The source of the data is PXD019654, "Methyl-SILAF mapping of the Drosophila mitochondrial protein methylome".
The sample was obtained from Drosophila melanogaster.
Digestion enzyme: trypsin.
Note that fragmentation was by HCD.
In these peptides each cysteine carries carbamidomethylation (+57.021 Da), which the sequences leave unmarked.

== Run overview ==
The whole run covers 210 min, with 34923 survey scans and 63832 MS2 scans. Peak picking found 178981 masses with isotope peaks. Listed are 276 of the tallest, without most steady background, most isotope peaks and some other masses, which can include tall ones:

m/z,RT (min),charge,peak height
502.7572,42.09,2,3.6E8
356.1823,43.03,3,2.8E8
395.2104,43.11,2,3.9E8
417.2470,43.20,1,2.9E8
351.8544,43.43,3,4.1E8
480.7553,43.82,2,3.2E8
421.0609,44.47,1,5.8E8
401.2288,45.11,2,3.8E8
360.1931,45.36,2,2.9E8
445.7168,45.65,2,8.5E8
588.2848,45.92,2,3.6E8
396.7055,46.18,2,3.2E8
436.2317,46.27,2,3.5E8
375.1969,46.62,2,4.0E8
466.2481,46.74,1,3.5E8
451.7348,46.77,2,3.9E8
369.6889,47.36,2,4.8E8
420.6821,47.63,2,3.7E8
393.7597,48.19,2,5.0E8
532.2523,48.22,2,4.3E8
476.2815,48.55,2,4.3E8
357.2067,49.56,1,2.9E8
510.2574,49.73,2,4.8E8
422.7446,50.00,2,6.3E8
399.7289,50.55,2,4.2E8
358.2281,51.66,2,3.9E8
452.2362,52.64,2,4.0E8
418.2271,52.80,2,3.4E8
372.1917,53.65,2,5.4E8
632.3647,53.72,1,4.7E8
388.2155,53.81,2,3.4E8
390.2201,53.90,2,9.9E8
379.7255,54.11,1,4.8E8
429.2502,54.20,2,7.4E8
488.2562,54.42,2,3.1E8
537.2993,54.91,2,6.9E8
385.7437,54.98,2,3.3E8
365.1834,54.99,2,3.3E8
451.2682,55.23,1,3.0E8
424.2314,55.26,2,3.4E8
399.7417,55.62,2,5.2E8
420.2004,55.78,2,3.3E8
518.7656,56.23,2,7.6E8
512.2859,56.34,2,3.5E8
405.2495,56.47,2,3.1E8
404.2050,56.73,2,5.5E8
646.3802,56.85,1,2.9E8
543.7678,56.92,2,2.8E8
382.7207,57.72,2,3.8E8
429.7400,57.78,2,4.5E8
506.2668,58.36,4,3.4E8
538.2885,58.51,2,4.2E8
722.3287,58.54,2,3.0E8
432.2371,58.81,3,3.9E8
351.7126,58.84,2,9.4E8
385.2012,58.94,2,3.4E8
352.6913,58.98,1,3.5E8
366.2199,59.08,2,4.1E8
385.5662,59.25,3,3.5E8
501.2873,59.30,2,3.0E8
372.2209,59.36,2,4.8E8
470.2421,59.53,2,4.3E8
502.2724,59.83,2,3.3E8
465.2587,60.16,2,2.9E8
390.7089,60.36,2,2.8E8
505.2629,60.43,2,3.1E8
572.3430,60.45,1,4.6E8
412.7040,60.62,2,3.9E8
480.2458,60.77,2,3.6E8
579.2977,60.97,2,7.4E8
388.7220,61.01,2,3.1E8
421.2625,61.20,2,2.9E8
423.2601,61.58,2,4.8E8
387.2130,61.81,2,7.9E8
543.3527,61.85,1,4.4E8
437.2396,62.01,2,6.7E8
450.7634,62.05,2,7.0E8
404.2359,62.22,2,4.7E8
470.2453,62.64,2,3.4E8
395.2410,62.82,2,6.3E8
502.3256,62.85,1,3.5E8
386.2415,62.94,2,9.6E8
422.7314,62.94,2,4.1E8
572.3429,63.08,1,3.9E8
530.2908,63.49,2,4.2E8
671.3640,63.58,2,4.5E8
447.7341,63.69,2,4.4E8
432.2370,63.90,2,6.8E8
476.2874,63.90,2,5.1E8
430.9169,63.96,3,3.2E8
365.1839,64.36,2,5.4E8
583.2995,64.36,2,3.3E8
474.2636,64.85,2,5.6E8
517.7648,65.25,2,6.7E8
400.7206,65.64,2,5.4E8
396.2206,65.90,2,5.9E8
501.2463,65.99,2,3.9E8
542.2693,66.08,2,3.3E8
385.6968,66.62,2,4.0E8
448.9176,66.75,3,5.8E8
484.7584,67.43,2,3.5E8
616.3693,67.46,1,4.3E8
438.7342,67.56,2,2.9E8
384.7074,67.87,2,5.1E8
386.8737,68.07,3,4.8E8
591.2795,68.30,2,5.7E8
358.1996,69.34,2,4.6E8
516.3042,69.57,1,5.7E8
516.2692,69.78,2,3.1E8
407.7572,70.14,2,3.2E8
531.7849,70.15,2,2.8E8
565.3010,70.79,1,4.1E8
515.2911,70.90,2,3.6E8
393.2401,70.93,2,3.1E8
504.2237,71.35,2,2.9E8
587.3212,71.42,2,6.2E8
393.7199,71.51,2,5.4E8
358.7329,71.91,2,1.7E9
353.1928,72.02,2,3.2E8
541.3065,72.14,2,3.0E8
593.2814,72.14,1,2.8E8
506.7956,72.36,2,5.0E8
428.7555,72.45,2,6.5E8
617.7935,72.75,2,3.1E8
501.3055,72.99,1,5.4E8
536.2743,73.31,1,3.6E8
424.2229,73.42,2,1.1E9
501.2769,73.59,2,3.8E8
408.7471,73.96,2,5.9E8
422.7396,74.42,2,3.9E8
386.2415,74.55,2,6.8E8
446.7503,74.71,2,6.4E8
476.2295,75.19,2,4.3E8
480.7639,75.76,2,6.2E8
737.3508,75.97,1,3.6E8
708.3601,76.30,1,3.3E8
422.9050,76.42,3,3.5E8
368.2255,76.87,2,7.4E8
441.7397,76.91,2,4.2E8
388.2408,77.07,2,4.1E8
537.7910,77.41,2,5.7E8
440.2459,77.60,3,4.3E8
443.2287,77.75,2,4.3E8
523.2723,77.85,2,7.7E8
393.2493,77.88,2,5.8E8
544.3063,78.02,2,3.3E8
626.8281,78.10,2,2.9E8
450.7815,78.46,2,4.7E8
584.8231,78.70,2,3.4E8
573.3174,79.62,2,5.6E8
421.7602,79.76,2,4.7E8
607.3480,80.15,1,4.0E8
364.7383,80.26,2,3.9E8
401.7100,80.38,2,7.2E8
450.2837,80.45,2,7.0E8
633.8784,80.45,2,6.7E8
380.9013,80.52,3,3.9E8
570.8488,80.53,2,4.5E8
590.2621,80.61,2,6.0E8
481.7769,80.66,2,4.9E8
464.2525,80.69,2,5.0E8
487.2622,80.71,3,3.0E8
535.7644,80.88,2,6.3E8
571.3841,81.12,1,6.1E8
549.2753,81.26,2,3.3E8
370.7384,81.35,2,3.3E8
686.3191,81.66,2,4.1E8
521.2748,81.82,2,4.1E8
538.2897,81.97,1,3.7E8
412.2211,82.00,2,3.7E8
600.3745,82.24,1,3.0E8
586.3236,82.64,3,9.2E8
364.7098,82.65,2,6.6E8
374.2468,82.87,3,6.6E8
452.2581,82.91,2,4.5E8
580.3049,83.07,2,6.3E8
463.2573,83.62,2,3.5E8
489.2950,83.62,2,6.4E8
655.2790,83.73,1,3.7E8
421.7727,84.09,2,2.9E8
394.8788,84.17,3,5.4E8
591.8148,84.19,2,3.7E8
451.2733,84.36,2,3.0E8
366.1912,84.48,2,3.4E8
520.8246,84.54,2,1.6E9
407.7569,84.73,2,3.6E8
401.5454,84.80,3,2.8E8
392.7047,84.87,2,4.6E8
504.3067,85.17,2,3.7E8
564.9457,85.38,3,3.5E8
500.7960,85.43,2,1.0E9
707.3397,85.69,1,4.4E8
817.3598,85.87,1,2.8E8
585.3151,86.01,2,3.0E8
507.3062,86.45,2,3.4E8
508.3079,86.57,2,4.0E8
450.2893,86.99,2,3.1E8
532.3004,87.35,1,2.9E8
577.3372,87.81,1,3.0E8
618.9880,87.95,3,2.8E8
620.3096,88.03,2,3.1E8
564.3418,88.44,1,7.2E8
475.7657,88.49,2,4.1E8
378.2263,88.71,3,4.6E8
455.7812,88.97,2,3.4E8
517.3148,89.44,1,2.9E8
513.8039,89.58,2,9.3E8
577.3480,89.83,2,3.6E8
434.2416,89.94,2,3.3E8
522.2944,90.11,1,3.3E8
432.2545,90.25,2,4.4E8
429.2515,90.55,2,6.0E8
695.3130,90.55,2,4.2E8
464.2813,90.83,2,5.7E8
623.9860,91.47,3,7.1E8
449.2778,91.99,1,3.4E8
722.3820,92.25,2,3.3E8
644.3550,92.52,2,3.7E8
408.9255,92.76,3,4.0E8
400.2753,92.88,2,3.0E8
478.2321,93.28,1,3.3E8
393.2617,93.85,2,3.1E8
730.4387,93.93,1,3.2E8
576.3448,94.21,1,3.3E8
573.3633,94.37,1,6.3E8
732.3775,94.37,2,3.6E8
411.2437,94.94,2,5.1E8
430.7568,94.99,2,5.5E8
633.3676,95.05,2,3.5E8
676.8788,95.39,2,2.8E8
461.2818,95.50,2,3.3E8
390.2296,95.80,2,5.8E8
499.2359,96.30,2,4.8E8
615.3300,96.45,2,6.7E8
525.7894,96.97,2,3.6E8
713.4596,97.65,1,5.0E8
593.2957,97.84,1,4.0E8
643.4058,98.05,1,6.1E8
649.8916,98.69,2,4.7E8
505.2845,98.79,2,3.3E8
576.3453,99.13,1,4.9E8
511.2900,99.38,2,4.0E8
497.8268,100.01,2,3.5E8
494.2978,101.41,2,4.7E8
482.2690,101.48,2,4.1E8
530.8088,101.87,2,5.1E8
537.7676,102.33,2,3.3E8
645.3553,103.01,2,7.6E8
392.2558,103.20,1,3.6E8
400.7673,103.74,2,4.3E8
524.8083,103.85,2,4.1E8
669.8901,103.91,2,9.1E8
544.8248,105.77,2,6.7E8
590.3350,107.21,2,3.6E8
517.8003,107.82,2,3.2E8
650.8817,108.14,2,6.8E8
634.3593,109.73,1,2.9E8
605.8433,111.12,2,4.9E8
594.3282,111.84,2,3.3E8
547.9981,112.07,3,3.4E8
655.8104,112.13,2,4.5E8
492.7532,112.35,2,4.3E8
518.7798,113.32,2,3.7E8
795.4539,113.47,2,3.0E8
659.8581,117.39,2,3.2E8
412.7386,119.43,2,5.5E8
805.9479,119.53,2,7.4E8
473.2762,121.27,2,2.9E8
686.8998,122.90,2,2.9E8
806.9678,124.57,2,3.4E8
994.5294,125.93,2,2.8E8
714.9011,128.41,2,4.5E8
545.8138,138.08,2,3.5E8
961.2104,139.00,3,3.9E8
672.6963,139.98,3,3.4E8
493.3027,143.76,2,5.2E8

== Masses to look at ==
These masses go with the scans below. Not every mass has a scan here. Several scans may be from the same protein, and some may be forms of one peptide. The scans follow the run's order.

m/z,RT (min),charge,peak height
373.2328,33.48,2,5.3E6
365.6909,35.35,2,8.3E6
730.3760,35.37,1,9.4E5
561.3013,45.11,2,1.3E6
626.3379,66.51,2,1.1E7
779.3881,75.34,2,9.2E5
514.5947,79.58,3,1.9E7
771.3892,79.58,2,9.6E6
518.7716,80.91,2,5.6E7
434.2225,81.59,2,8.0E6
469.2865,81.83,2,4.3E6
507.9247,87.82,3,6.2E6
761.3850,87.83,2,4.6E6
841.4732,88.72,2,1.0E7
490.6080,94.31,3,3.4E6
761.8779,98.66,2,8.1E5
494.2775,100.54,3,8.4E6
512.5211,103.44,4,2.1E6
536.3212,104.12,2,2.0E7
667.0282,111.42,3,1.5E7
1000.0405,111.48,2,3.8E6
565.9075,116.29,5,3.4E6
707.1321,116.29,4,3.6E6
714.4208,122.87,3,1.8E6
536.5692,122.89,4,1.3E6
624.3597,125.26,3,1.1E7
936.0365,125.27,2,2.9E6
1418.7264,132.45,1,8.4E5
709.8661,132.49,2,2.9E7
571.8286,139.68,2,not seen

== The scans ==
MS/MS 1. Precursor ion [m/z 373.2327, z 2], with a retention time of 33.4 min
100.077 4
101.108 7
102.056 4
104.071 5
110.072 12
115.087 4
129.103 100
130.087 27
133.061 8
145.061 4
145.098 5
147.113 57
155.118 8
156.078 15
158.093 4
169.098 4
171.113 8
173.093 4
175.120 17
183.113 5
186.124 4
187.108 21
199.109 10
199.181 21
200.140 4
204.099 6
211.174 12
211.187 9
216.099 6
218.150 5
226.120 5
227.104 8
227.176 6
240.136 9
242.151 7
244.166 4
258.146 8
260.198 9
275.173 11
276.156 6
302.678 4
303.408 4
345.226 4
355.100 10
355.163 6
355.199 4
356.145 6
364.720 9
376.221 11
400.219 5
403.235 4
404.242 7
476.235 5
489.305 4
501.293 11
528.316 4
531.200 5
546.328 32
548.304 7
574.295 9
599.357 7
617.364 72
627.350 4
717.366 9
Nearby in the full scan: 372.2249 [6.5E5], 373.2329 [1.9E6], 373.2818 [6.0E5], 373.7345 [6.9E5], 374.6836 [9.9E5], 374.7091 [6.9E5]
Peak labels:
101.108 → a1
129.103 → y1-H2O
130.087 → y1-NH3
147.113 → y1
183.113 → b2-NH3
200.140 → b2
218.150 → y2
240.136 → b3-NH3
242.151 → int. AGL
258.146 → y3-NH3
275.173 → y3
364.720 → p-NH3²⁺
376.221 → y4
489.305 → y5
528.316 → b6
546.328 → y6
599.357 → b7
617.364 → y7
Putative peptide: KAGLTGAK
P(correct): 99%
Other candidates: none in contention

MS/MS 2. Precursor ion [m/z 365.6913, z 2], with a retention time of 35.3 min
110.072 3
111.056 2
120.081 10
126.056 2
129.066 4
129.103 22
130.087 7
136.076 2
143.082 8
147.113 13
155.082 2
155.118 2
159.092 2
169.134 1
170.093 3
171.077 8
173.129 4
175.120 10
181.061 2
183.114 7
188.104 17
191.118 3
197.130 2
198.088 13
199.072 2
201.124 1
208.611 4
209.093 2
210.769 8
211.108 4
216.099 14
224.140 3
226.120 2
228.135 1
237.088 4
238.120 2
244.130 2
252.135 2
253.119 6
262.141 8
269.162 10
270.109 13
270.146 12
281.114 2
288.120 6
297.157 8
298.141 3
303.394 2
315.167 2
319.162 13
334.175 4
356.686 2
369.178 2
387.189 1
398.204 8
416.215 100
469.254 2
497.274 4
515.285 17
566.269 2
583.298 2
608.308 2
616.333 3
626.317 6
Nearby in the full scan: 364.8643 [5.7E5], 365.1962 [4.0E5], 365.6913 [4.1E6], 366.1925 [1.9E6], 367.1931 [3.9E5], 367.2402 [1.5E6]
Peak labels:
129.103 → y1-H2O
130.087 → y1-NH3
147.113 → y1
155.082 → int. PG
169.134 → int. VP-CO
173.129 → int. TV-CO
183.114 → int. TV-H2O
188.104 → a2
197.130 → int. VP
198.088 → b2-H2O
199.072 → b2-NH3
201.124 → int. TV
208.611 → y4²⁺
216.099 → b2
244.130 → y2-H2O
262.141 → y2
270.109 → int. PGD
297.157 → b3-H2O
298.141 → b3-NH3
315.167 → b3
319.162 → y3
356.686 → p-H2O²⁺
369.178 → int. VPGD
398.204 → y4-H2O
416.215 → y4
497.274 → y5-H2O
515.285 → y5
616.333 → y6
Putative peptide: NTVPGDK
P(correct): 99%
Other candidates: none in contention

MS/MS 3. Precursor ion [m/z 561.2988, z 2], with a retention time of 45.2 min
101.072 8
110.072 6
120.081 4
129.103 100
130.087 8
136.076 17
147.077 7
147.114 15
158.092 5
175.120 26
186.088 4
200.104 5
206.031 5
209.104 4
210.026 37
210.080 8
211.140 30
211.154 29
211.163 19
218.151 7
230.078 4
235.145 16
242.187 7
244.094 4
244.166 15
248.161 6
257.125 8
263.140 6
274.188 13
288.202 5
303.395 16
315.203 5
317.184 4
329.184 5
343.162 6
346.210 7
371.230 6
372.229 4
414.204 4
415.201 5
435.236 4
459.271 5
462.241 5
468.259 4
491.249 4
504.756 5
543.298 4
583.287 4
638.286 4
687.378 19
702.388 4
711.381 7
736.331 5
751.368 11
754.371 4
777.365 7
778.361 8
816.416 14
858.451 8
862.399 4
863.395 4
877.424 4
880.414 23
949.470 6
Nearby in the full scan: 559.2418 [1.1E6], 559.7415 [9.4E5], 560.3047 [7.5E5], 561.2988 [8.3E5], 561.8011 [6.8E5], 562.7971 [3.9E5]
Peak labels:
110.072 → imm. H
120.081 → imm. F
129.103 → y1-H2O
130.087 → y1-NH3
136.076 → imm. Y
147.114 → y1
235.145 → a2
244.166 → y2
263.140 → b2
468.259 → y4
583.287 → y5
711.381 → y6
858.451 → y7
877.424 → b7
Putative peptide: VYFKDSHPK picked at isotope +1
P(correct): 95%
Other candidates: none in contention
Further peaks fit a co-eluting peptide: LKELM[Oxidation]DQTK (2+, m/z 561.30): b2 242.187, y2 248.161, b3 371.230, y4 491.249, y5 638.286, y6 751.368, y7 880.414

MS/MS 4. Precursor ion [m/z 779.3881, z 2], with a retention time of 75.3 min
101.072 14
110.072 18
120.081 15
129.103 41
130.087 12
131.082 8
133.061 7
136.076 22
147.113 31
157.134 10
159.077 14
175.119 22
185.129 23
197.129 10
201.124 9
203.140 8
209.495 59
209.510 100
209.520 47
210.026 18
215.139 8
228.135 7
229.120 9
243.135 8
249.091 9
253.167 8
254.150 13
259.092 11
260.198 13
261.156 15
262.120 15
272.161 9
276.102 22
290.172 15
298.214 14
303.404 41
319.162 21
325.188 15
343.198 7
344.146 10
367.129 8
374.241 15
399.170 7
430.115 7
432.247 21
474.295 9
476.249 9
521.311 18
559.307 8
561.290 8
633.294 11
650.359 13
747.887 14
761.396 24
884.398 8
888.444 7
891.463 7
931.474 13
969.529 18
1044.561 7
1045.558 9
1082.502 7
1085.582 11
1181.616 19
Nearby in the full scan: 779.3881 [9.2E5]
Peak labels:
101.072 → imm. Q
110.072 → imm. H
129.103 → y1-H2O
130.087 → y1-NH3
147.113 → y1
249.091 → b2
319.162 → y3
432.247 → y4
561.290 → y5
884.398 → b7
931.474 → y8
1044.561 → y9
1045.558 → y9 13C
1181.616 → y10
Putative peptide: M[Oxidation]TQHLEQLELGDK
P(correct): 99%
Other candidates: none in contention

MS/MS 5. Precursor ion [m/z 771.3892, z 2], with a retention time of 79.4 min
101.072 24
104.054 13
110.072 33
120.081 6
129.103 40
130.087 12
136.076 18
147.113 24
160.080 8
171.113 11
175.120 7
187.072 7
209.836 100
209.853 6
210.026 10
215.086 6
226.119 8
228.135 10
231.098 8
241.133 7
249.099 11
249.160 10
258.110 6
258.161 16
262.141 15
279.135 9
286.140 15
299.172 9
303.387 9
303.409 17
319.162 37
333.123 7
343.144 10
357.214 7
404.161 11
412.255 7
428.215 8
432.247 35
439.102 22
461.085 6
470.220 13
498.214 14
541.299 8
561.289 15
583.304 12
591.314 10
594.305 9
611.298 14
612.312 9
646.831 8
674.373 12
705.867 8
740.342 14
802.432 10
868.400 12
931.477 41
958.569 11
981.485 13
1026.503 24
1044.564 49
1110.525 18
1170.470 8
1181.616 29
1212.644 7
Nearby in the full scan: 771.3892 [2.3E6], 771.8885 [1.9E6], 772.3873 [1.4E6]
Compared with scan 4, this peptide measures about 16.00 Da lighter. Shared peaks include that scan's y1, y3, y4, y5, y8, y9 and y10. Moved by the same mass: scan 4's b7 to 868.400.
Peak labels:
101.072 → imm. Q
104.054 → imm. M
110.072 → imm. H
129.103 → y1-H2O
130.087 → y1-NH3
147.113 → y1
171.113 → int. LG
215.086 → b2-H2O
258.110 → int. EQ
262.141 → y2
286.140 → int. LGD
319.162 → y3
343.144 → b3-H2O
432.247 → y4
470.220 → a4
498.214 → b4
561.289 → y5
583.304 → a5
591.314 → y10²⁺
611.298 → b5
612.312 → b10²⁺
646.831 → y11-NH3²⁺
674.373 → y6
705.867 → y12²⁺
740.342 → b6
802.432 → y7
868.400 → b7
931.477 → y8
981.485 → b8
1044.564 → y9
1110.525 → b9
1181.616 → y10
Putative peptide: MTQHLEQLELGDK
P(correct): 99%
Other candidates: none in contention

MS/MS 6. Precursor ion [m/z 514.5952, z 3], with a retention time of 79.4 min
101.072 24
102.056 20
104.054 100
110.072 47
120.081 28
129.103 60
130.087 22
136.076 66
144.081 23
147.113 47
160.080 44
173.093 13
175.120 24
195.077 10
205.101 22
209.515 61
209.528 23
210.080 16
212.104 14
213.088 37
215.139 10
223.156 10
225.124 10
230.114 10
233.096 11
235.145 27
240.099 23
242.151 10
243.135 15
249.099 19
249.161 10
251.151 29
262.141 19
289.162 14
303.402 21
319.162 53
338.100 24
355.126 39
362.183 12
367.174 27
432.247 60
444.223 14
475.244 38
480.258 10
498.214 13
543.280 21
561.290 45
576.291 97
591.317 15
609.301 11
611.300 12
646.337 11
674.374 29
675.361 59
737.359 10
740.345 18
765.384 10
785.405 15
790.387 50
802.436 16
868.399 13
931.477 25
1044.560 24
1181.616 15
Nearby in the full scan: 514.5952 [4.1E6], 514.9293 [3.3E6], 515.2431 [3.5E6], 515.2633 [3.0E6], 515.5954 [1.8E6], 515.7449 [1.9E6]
The same neutral mass as scan 5, in a different charge state and at about the same time. Recurring here: scan 5's y4, y5, y6, y7, y8, y9, y10 and y10²⁺.
Peak labels:
101.072 → imm. Q
102.056 → imm. E
104.054 → imm. M
110.072 → imm. H
129.103 → y1-H2O
130.087 → y1-NH3
147.113 → y1
205.101 → a2
233.096 → b2
262.141 → y2
319.162 → y3
367.174 → int. TQH
432.247 → y4
480.258 → int. TQHL
498.214 → b4
543.280 → y5-H2O
561.290 → y5
591.317 → y10²⁺
611.300 → b5
646.337 → y11-H2O²⁺
674.374 → y6
740.345 → b6
785.405 → y7-NH3
802.436 → y7
868.399 → b7
931.477 → y8
1044.560 → y9
1181.616 → y10
Putative peptide: MTQHLEQLELGDK
P(correct): 99%
Other candidates: none in contention

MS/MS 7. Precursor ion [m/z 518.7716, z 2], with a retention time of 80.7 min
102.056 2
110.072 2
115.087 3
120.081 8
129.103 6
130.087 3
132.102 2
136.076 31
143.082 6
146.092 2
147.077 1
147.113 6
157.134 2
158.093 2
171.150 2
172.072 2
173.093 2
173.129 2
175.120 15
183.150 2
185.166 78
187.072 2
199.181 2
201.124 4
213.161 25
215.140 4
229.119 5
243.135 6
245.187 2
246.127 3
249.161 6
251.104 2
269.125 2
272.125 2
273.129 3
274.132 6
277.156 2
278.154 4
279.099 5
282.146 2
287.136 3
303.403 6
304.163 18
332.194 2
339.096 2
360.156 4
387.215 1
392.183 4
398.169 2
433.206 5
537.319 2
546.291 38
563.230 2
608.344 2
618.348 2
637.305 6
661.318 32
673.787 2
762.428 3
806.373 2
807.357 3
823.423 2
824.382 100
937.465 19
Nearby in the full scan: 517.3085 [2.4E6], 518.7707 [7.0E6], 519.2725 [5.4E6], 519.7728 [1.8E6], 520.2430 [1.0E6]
Peak labels:
102.056 → imm. E
136.076 → imm. Y
158.093 → y1-NH3
175.120 → y1
185.166 → a2
201.124 → int. DL-CO
213.161 → b2
215.140 → int. LE-CO
229.119 → int. DL
243.135 → int. LE
249.161 → int. LY-CO
251.104 → int. YD-CO
277.156 → int. LY
279.099 → int. YD
287.136 → y2-NH3
304.163 → y2
392.183 → int. LYD
433.206 → y3
546.291 → y4
661.318 → y5
806.373 → y6-H2O
807.357 → y6-NH3
824.382 → y6
937.465 → y7
Putative peptide: VLYDLEER
P(correct): 99%
Other candidates: none in contention

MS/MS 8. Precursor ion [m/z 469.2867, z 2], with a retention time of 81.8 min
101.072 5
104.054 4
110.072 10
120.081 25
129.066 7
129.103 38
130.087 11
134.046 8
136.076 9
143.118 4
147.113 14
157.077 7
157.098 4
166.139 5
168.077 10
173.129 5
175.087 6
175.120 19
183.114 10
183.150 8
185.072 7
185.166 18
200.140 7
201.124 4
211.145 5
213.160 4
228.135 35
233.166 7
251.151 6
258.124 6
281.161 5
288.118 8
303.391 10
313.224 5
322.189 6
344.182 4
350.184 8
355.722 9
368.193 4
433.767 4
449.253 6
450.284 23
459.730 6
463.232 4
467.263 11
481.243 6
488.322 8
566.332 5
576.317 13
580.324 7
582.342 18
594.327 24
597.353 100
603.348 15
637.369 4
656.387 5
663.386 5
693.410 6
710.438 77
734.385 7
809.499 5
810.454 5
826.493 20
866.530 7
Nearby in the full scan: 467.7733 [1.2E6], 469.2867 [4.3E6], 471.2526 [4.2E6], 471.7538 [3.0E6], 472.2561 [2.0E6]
Peak labels:
101.072 → a2
120.081 → imm. F
129.066 → b2
129.103 → y1-H2O
130.087 → y1-NH3
147.113 → y1
157.098 → int. GV
185.166 → int. VI-CO
200.140 → a3
213.160 → int. VI
228.135 → b3
355.722 → y5²⁺
433.767 → y7²⁺
450.284 → y3
580.324 → y4-NH3
597.353 → y4
693.410 → y5-NH3
710.438 → y5
809.499 → y6
866.530 → y7
Putative peptide: AGVIFFRK
P(correct): 99%
Other candidates: none in contention

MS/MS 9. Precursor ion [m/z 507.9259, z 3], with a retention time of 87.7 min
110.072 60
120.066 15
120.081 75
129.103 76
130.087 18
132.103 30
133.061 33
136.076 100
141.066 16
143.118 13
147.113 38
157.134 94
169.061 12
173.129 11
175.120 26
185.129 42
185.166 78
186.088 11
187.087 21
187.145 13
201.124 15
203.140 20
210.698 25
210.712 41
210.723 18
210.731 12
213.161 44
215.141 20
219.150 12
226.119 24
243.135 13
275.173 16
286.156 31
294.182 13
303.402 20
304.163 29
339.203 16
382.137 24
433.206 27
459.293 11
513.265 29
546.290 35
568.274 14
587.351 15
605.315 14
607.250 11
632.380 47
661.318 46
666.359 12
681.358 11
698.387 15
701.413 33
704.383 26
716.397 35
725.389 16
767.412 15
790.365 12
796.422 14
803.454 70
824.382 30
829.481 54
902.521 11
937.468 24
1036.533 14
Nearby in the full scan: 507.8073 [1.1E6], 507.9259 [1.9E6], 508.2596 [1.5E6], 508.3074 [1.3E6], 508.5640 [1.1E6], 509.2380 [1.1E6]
Relative to scan 7, the neutral mass is about 485.23 Da heavier. Shared peaks include that scan's y1, y2, y3, y4, y5, y6 and y7. Moved by the same mass: that scan's b2 to 698.387 (b7 here).
Peak labels:
136.076 → imm. Y
169.061 → b2-NH3
175.120 → y1
186.088 → b2
286.156 → y2-H2O
304.163 → y2
433.206 → y3
546.290 → y4
568.274 → b6-NH3
661.318 → y5
681.358 → b7-NH3
698.387 → b7
824.382 → y6
937.468 → y7
1036.533 → y8
Putative peptide: ANGDKVLYDLEER
P(correct): 99%
Other candidates: none in contention

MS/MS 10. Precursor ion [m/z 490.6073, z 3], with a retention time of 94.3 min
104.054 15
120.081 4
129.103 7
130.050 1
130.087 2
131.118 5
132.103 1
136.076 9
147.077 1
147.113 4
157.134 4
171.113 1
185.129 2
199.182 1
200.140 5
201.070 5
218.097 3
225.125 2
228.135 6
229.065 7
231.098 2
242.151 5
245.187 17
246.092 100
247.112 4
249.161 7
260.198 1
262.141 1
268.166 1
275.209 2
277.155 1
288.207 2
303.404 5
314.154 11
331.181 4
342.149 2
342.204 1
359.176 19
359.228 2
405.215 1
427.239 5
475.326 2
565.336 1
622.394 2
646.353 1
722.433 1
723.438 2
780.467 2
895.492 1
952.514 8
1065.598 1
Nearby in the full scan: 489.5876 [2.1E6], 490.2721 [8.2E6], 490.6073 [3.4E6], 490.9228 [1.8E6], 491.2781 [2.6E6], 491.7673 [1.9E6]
Peak labels:
120.081 → imm. F
129.103 → y1-H2O
130.087 → y1-NH3
136.076 → imm. Y
147.113 → y1
225.125 → b2-NH3
242.151 → b2
275.209 → y2
405.215 → b3
475.326 → y4
622.394 → y5
723.438 → y6
780.467 → y7
895.492 → y8
952.514 → y9
1065.598 → y10
Putative peptide: LQYLGN[Deamidated]GTFSIKK
P(correct): 99%
Other candidates: none in contention

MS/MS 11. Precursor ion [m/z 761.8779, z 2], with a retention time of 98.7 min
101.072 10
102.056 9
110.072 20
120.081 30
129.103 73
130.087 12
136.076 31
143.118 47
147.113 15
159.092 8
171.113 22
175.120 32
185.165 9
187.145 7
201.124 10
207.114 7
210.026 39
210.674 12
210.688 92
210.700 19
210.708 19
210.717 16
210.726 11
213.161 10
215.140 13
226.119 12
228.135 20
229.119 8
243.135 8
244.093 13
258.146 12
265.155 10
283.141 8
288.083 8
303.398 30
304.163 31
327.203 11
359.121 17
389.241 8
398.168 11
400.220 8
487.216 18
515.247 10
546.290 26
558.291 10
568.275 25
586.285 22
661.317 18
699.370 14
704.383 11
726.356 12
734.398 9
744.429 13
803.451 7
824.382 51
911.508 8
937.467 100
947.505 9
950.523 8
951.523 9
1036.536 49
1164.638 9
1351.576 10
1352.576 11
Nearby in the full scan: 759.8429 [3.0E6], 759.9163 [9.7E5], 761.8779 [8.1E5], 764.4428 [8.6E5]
Compared with scan 9, this peptide measures about 0.99 Da heavier. Recurring here: that scan's y1, y2, y4, y5, y6, y7 and y8. Shifted by that mass: that scan's b7 to 699.370.
Peak labels:
102.056 → imm. E
136.076 → imm. Y
175.120 → y1
244.093 → b3
288.083 → int. N[Deamidated]GD
304.163 → y2
359.121 → b4
400.220 → int. GDKV
487.216 → b5
546.290 → y4
558.291 → a6
568.275 → b6-H2O
586.285 → b6
661.317 → y5
699.370 → b7
726.356 → y12²⁺
824.382 → y6
937.467 → y7
1036.536 → y8
1164.638 → y9
Putative peptide: AN[Deamidated]GDKVLYDLEER
P(correct): 98%
Other candidates: none in contention

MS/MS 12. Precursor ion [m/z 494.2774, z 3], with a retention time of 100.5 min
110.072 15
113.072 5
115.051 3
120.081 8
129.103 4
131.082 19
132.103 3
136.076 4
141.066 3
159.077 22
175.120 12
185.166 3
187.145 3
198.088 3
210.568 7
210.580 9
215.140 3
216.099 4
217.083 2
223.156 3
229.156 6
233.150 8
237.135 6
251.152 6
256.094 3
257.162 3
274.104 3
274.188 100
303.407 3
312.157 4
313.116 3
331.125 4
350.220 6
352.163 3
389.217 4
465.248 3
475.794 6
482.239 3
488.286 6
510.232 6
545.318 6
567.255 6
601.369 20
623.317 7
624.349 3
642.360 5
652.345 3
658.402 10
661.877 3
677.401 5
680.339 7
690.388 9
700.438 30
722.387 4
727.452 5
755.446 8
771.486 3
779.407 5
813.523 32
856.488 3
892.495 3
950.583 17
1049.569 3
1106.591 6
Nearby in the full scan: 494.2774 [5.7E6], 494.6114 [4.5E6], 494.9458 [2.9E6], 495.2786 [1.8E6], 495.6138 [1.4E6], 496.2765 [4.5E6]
Peak labels:
110.072 → imm. H
115.051 → int. GG
131.082 → a2
141.066 → b2-H2O
159.077 → b2
175.120 → y1
198.088 → b3-H2O
216.099 → b3
217.083 → int. TD
223.156 → int. HL-CO
237.135 → int. VH
251.152 → int. HL
256.094 → int. GTD-H2O
257.162 → y2-NH3
274.104 → int. GTD
274.188 → y2
331.125 → int. GGTD
350.220 → int. VHL
352.163 → int. DVH
389.217 → y3
465.248 → int. DVHL
475.794 → y8²⁺
488.286 → y4
601.369 → y5
661.877 → y12²⁺
690.388 → y13²⁺
700.438 → y6
813.523 → y7
950.583 → y8
Putative peptide: TGGTDVHLVLVDVR
P(correct): 99%
Other candidates: none in contention

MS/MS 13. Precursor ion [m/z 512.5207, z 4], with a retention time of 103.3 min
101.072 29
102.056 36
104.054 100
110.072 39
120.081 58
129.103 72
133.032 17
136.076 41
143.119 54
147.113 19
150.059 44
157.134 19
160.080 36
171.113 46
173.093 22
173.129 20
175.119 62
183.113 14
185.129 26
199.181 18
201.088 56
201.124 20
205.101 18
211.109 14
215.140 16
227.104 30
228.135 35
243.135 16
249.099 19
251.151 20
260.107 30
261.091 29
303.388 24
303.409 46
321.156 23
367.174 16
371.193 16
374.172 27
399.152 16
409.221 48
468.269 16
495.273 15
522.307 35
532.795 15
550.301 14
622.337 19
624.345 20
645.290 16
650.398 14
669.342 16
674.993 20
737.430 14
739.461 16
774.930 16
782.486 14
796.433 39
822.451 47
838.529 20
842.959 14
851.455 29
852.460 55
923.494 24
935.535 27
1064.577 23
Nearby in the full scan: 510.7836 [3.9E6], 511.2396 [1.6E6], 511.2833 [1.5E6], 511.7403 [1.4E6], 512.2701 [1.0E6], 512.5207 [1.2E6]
Peak labels:
101.072 → imm. Q
102.056 → imm. E
104.054 → imm. M
110.072 → imm. H
120.081 → imm. F
175.119 → y1
205.101 → a2
367.174 → int. TQH
371.193 → int. LEQ
409.221 → y3
468.269 → y8²⁺
522.307 → y4
532.795 → y9²⁺
650.398 → y5
822.451 → y7
842.959 → y14²⁺
935.535 → y8
1064.577 → y9
Putative peptide: MTQHLEQLELGDKISFR picked at isotope +2
P(correct): 98%
Other candidates: none in contention

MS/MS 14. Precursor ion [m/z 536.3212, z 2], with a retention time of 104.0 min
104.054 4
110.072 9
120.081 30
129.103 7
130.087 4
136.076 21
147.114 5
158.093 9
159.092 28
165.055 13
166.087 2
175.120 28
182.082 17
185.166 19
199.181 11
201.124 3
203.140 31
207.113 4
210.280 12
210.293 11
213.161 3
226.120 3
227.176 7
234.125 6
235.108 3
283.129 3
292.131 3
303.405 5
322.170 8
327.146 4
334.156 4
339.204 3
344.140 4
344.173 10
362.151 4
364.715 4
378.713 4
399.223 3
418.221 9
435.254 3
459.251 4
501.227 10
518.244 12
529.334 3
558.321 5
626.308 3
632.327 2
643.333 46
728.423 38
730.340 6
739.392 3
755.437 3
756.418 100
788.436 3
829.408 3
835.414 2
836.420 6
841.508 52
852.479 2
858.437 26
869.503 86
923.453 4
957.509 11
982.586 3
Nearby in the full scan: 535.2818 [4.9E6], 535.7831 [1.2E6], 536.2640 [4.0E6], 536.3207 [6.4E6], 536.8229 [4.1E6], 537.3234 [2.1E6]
Peak labels:
120.081 → imm. F
199.181 → int. II-CO
203.140 → y2
226.120 → int. PQ
227.176 → int. II
234.125 → a2
322.170 → b5²⁺
339.204 → int. PQI
378.713 → b6²⁺
418.221 → b3
435.254 → b7²⁺
626.308 → b5-NH3
643.333 → b5
728.423 → a6
739.392 → b6-NH3
756.418 → b6
841.508 → a7
852.479 → b7-NH3
869.503 → b7
982.586 → b8
Putative peptide: NFRPQIIIA
P(correct): 98%
Other candidates: none in contention

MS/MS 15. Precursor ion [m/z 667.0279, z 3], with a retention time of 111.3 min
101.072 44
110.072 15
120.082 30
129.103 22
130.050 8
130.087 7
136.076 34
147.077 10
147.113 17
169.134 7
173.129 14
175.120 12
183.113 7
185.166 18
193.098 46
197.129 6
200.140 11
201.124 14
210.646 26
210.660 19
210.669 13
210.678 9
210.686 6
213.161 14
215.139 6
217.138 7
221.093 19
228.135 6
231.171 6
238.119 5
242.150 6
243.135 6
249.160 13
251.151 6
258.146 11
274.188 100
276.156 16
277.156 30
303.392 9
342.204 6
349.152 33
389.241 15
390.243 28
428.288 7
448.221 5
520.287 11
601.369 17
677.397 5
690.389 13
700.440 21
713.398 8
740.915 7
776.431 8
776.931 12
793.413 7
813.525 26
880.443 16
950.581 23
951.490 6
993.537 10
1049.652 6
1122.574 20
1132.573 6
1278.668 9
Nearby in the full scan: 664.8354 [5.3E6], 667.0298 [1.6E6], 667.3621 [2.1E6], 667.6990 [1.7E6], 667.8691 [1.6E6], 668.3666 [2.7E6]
Against scan 12, the neutral mass is about 518.25 Da heavier. Shared peaks include scan 12's y1, y2, y5, y6, y7, y8 and y13²⁺.
Peak labels:
101.072 → imm. Q
110.072 → imm. H
136.076 → imm. Y
175.120 → y1
193.098 → a2
221.093 → b2
274.188 → y2
349.152 → b3
448.221 → b4
601.369 → y5
690.389 → y13²⁺
700.440 → y6
740.915 → y14²⁺
776.431 → y15²⁺
776.931 → y15²⁺ 13C
813.525 → y7
950.581 → y8
1049.652 → y9
Putative peptide: GYQVATGGTDVHLVLVDVR
P(correct): 99%
Other candidates: none in contention
Further peaks fit a co-eluting peptide: IVELSGELEFAK (2+, m/z 667.87): y1 147.113, b2 213.161, b3 342.204, y7 793.413, y8 880.443, y10 1122.574

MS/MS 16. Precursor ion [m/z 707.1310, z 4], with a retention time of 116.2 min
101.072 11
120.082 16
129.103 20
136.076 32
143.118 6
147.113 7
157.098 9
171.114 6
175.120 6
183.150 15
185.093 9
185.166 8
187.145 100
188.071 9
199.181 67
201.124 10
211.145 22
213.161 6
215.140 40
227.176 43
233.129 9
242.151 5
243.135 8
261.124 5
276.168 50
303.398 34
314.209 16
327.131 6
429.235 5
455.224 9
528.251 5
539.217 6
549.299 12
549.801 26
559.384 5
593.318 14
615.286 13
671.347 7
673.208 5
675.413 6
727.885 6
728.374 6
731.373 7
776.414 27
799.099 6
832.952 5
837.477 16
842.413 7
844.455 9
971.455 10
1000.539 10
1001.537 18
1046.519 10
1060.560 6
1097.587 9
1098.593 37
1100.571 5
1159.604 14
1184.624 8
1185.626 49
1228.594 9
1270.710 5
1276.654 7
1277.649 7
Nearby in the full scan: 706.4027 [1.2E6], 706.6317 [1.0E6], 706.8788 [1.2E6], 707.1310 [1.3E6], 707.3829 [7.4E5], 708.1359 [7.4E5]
Peak labels:
136.076 → imm. Y
175.120 → y1
187.145 → a2
215.140 → b2
276.168 → y2
314.209 → b3
327.131 → int. DPN
429.235 → b4
455.224 → int. PNDK
528.251 → y4
615.286 → y5
671.347 → y11²⁺
727.885 → y12²⁺
728.374 → y6
731.373 → int. PNDKYL
776.414 → y13²⁺
799.099 → y20³⁺
832.952 → y14²⁺
842.413 → y7
971.455 → y8
1046.519 → b9
1159.604 → b10
1228.594 → y10
Putative peptide: TLVDPNDKYLLPLIEKENLSHDTR picked at isotope +2
P(correct): 99%
Other candidates: none in contention

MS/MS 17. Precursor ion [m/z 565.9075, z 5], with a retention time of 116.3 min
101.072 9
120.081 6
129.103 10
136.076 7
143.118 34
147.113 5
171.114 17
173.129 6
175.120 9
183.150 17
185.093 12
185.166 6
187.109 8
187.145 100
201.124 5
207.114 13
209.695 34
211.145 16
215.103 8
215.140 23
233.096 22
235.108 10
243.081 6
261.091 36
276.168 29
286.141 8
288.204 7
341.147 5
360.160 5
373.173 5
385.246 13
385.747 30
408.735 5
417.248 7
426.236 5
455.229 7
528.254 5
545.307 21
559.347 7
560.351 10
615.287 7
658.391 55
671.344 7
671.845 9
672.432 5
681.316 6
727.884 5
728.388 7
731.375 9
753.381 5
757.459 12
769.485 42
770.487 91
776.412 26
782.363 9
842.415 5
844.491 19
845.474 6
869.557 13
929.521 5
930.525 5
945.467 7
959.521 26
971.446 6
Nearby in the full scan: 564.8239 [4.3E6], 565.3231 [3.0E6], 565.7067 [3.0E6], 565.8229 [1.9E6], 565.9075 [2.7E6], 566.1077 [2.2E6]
Peak labels:
136.076 → imm. Y
175.120 → y1
187.145 → a2
215.140 → b2
276.168 → y2
455.229 → int. PNDK
528.254 → y4
615.287 → y5
671.344 → y11²⁺
671.845 → y11²⁺ 13C
727.884 → y12²⁺
728.388 → y12²⁺ 13C
731.375 → int. PNDKYL
776.412 → y13²⁺
842.415 → y7
Putative peptide: TLVDPNDKYLLPLIEKENLSHDTR picked at isotope +2
P(correct): 90%
Other candidates: none in contention

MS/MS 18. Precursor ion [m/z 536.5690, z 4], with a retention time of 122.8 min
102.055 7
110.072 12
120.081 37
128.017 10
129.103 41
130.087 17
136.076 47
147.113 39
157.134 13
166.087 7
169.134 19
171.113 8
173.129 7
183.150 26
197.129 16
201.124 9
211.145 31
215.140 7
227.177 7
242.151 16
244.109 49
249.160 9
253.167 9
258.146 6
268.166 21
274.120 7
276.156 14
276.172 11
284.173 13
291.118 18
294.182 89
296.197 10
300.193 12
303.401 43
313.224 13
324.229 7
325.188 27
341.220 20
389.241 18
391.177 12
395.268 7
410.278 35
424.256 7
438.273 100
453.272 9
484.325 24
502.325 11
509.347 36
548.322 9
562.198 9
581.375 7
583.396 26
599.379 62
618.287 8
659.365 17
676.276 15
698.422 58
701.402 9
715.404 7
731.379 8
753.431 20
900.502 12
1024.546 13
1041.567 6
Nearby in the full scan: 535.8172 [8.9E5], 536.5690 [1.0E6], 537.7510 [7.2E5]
Peak labels:
102.055 → imm. E
129.103 → y1-H2O
130.087 → y1-NH3
136.076 → imm. Y
147.113 → y1
253.167 → b2-NH3
258.146 → y2-H2O
276.156 → y2
300.193 → y5²⁺
324.229 → int. LLP
389.241 → y3
453.272 → int. PLIE
484.325 → b4
502.325 → y4
583.396 → b5
599.379 → y5
618.287 → int. PNDKY
698.422 → b6
731.379 → int. PNDKYL
1024.546 → b9
Putative peptide: LRTLVDPNDKYLLPLIEK picked at isotope +3
P(correct): 99%
Other candidates: none in contention

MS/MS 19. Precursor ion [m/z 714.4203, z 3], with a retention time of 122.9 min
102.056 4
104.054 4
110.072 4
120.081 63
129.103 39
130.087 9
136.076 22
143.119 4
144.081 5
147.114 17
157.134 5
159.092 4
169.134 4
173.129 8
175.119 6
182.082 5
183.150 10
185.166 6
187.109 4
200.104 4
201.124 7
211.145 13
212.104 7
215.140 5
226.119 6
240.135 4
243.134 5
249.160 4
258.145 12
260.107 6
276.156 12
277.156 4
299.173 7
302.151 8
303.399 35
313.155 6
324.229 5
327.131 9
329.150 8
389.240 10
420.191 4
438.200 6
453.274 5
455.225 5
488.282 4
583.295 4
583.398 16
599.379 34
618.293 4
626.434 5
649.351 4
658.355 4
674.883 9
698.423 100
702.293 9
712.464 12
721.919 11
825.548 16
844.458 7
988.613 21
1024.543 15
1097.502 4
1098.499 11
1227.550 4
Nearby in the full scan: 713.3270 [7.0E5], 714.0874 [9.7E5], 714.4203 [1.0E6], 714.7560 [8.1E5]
Peak labels:
102.056 → imm. E
129.103 → y1-H2O
130.087 → y1-NH3
136.076 → imm. Y
147.114 → y1
183.150 → int. LP-CO
211.145 → int. LP
212.104 → int. PN
215.140 → int. TL
243.134 → int. IE
249.160 → int. YL-CO
258.145 → y2-H2O
276.156 → y2
277.156 → int. YL
324.229 → int. LLP
327.131 → int. DPN
389.240 → y3
453.274 → int. PLIE
455.225 → int. PNDK
583.398 → b5
599.379 → y5
618.293 → int. PNDKY
649.351 → b11-H2O²⁺
658.355 → b11²⁺
698.423 → b6
712.464 → y6
721.919 → y12²⁺
825.548 → y7
988.613 → y8
1024.543 → b9
Putative peptide: LRTLVDPNDKYLLPLIEK picked at isotope +1
P(correct): 99%
Other candidates: none in contention

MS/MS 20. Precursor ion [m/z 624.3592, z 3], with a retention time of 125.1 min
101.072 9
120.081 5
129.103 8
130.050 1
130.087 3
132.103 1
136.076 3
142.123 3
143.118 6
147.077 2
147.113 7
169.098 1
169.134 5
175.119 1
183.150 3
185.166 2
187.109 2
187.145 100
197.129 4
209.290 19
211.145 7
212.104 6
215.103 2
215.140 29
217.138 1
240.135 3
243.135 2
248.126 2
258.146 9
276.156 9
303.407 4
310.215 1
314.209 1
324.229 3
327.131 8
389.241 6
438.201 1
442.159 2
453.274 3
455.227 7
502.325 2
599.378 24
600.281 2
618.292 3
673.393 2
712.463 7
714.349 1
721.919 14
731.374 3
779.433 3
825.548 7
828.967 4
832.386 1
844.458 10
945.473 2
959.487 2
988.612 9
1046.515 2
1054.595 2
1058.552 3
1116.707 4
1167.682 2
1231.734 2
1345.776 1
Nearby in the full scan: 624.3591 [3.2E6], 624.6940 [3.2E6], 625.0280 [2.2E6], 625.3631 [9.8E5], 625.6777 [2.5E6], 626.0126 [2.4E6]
Peak labels:
129.103 → y1-H2O
130.087 → y1-NH3
136.076 → imm. Y
147.113 → y1
183.150 → int. LP-CO
187.109 → int. VD-CO
187.145 → a2
197.129 → b2-H2O
211.145 → int. LP
212.104 → int. PN
215.103 → int. VD
215.140 → b2
243.135 → int. IE
258.146 → y2-H2O
276.156 → y2
314.209 → b3
324.229 → int. LLP
327.131 → int. DPN
389.241 → y3
442.159 → int. DPND
453.274 → int. PLIE
455.227 → int. PNDK
502.325 → y4
599.378 → y5
618.292 → int. PNDKY
673.393 → y11²⁺
712.463 → y6
721.919 → y12²⁺
731.374 → int. PNDKYL
779.433 → y13²⁺
825.548 → y7
828.967 → y14²⁺
988.612 → y8
1046.515 → b9
1116.707 → y9
1231.734 → y10
1345.776 → y11
Putative peptide: TLVDPNDKYLLPLIEK
P(correct): 99%
Other candidates: none in contention

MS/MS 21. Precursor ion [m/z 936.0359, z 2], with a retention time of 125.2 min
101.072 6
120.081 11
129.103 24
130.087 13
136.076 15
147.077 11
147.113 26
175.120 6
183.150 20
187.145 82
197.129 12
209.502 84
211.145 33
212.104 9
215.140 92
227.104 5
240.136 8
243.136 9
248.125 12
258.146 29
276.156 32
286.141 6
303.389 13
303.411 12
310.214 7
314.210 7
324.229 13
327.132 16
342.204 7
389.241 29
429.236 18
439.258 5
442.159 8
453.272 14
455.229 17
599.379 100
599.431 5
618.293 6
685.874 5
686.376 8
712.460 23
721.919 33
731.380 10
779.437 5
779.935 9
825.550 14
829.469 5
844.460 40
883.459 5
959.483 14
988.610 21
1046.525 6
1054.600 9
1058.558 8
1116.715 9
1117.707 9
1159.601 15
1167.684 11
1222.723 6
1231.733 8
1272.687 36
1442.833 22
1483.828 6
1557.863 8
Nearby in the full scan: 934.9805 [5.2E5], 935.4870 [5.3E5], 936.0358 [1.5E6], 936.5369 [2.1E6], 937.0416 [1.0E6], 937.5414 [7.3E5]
Same neutral mass as scan 20, at another charge and at about the same time. Shared peaks include that scan's y5, y6, y7, y8, y9, y10, y12²⁺ and y13²⁺.
Peak labels:
129.103 → y1-H2O
130.087 → y1-NH3
136.076 → imm. Y
147.113 → y1
183.150 → int. LP-CO
187.145 → a2
197.129 → b2-H2O
211.145 → int. LP
212.104 → int. PN
215.140 → b2
243.136 → int. IE
258.146 → y2-H2O
276.156 → y2
314.210 → b3
324.229 → int. LLP
327.132 → int. DPN
389.241 → y3
429.236 → b4
442.159 → int. DPND
453.272 → int. PLIE
455.229 → int. PNDK
599.379 → y5
618.293 → int. PNDKY
712.460 → y6
721.919 → y12²⁺
731.380 → int. PNDKYL
779.437 → y13²⁺
779.935 → y13²⁺ 13C
825.550 → y7
883.459 → b8
988.610 → y8
1046.525 → b9
1116.715 → y9
1159.601 → b10
1231.733 → y10
1272.687 → b11
1442.833 → y12
1557.863 → y13
Putative peptide: TLVDPNDKYLLPLIEK
P(correct): 99%
Other candidates: none in contention

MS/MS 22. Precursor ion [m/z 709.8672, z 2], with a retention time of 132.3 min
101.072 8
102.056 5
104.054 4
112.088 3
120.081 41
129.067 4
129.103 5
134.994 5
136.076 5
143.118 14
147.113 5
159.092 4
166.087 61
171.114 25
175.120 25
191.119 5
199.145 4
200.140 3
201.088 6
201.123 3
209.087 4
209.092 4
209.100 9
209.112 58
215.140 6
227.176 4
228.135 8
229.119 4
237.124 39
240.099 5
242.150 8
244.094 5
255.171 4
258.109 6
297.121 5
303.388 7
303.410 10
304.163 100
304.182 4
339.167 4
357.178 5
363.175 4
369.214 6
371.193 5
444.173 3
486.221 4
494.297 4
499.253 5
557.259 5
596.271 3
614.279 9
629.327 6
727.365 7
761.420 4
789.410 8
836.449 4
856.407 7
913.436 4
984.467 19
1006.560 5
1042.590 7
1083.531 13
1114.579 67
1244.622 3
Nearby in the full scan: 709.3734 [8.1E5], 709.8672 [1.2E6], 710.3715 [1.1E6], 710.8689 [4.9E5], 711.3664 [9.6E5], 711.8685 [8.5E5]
Peak labels:
101.072 → imm. Q
102.056 → imm. E
120.081 → imm. F
143.118 → a2
166.087 → y1
171.114 → b2
237.124 → y2
242.150 → b3
357.178 → int. QDI
371.193 → b4
444.173 → int. AEQD
486.221 → int. EQDI
499.253 → b5
596.271 → b6-H2O
614.279 → b6
727.365 → b7
856.407 → b8
984.467 → b9
1083.531 → b10
Putative peptide: GLAEQDIEQVVAF
P(correct): 99%
Other candidates: none in contention

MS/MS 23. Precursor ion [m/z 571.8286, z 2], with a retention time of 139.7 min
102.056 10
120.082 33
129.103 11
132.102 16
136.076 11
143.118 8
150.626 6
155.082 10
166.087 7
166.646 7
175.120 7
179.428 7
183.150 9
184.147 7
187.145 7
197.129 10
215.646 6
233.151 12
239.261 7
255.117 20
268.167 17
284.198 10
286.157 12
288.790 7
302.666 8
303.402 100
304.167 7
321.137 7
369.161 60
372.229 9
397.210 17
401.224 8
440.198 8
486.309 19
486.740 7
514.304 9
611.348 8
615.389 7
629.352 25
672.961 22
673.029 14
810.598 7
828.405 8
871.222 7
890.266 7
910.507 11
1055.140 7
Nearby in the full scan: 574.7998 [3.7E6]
Peak labels:
102.056 → imm. E
120.082 → imm. F
129.103 → a1
132.102 → y1
233.151 → y2
268.167 → int. LPG
286.157 → b2-H2O
304.167 → b2
397.210 → int. PGLE
401.224 → b3
486.309 → a4
514.304 → b4
629.352 → y6
910.507 → b8
Putative peptide: [Formyl]-KFPLPGLETL
P(correct): 75%
Other candidates: none in contention

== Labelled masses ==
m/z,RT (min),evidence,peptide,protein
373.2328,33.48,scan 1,KAGLTGAK,Shmt
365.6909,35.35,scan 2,NTVPGDK,Shmt
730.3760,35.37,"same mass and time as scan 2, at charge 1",NTVPGDK,Shmt
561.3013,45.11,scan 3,VYFKDSHPK picked at isotope +1,NADH-cytochrome b5 reductase (X2JGK6)
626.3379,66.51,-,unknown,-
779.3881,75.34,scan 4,M[Oxidation]TQHLEQLELGDK,NADH-cytochrome b5 reductase (X2JGK6)
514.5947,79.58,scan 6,MTQHLEQLELGDK,NADH-cytochrome b5 reductase (X2JGK6)
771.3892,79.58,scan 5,MTQHLEQLELGDK,NADH-cytochrome b5 reductase (X2JGK6)
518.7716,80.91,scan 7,VLYDLEER,Shmt
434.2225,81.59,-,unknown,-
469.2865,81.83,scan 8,AGVIFFRK,Shmt
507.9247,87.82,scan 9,ANGDKVLYDLEER,Shmt
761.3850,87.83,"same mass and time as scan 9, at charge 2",ANGDKVLYDLEER,Shmt
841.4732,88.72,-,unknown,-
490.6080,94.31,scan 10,LQYLGN[Deamidated]GTFSIKK,NADH-cytochrome b5 reductase (X2JGK6)
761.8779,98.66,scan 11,AN[Deamidated]GDKVLYDLEER,Shmt
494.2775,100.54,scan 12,TGGTDVHLVLVDVR,Shmt
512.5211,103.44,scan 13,MTQHLEQLELGDKISFR picked at isotope +2,NADH-cytochrome b5 reductase (X2JGK6)
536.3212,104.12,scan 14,NFRPQIIIA,Shmt
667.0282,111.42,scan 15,GYQVATGGTDVHLVLVDVR,Shmt
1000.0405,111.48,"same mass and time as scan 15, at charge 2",GYQVATGGTDVHLVLVDVR,Shmt
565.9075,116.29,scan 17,TLVDPNDKYLLPLIEKENLSHDTR picked at isotope +2,NADH-cytochrome b5 reductase (X2JGK6)
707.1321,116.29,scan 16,TLVDPNDKYLLPLIEKENLSHDTR picked at isotope +2,NADH-cytochrome b5 reductase (X2JGK6)
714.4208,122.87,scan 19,LRTLVDPNDKYLLPLIEK picked at isotope +1,NADH-cytochrome b5 reductase (X2JGK6)
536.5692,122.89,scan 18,LRTLVDPNDKYLLPLIEK picked at isotope +3,NADH-cytochrome b5 reductase (X2JGK6)
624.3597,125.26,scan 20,TLVDPNDKYLLPLIEK,NADH-cytochrome b5 reductase (X2JGK6)
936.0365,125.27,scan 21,TLVDPNDKYLLPLIEK,NADH-cytochrome b5 reductase (X2JGK6)
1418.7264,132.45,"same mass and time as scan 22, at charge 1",GLAEQDIEQVVAF,Shmt
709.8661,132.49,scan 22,GLAEQDIEQVVAF,Shmt
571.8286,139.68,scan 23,[Formyl]-KFPLPGLETL (uncertain),"Shmt, if the peptide is right"

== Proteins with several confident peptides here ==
- Scans 1, 2, 7, 8, 9, 11, 12, 14, 15 and 22: 9 peptides of Serine hydroxymethyltransferase (Shmt, Q9W457). These scans cover residues 247-255, 319-326, 333-345, 400-426, 441-447 and 466-478 of its 537 residues. Scan 23 may belong here too.
- Scans 3, 4, 5, 6, 10, 13, 16, 17, 18, 19, 20 and 21: 7 peptides of NADH-cytochrome b5 reductase (Dmel\CG5946, X2JGK6). These scans cover residues 47-72, 126-134, 141-157 and 163-175 of its 330 residues.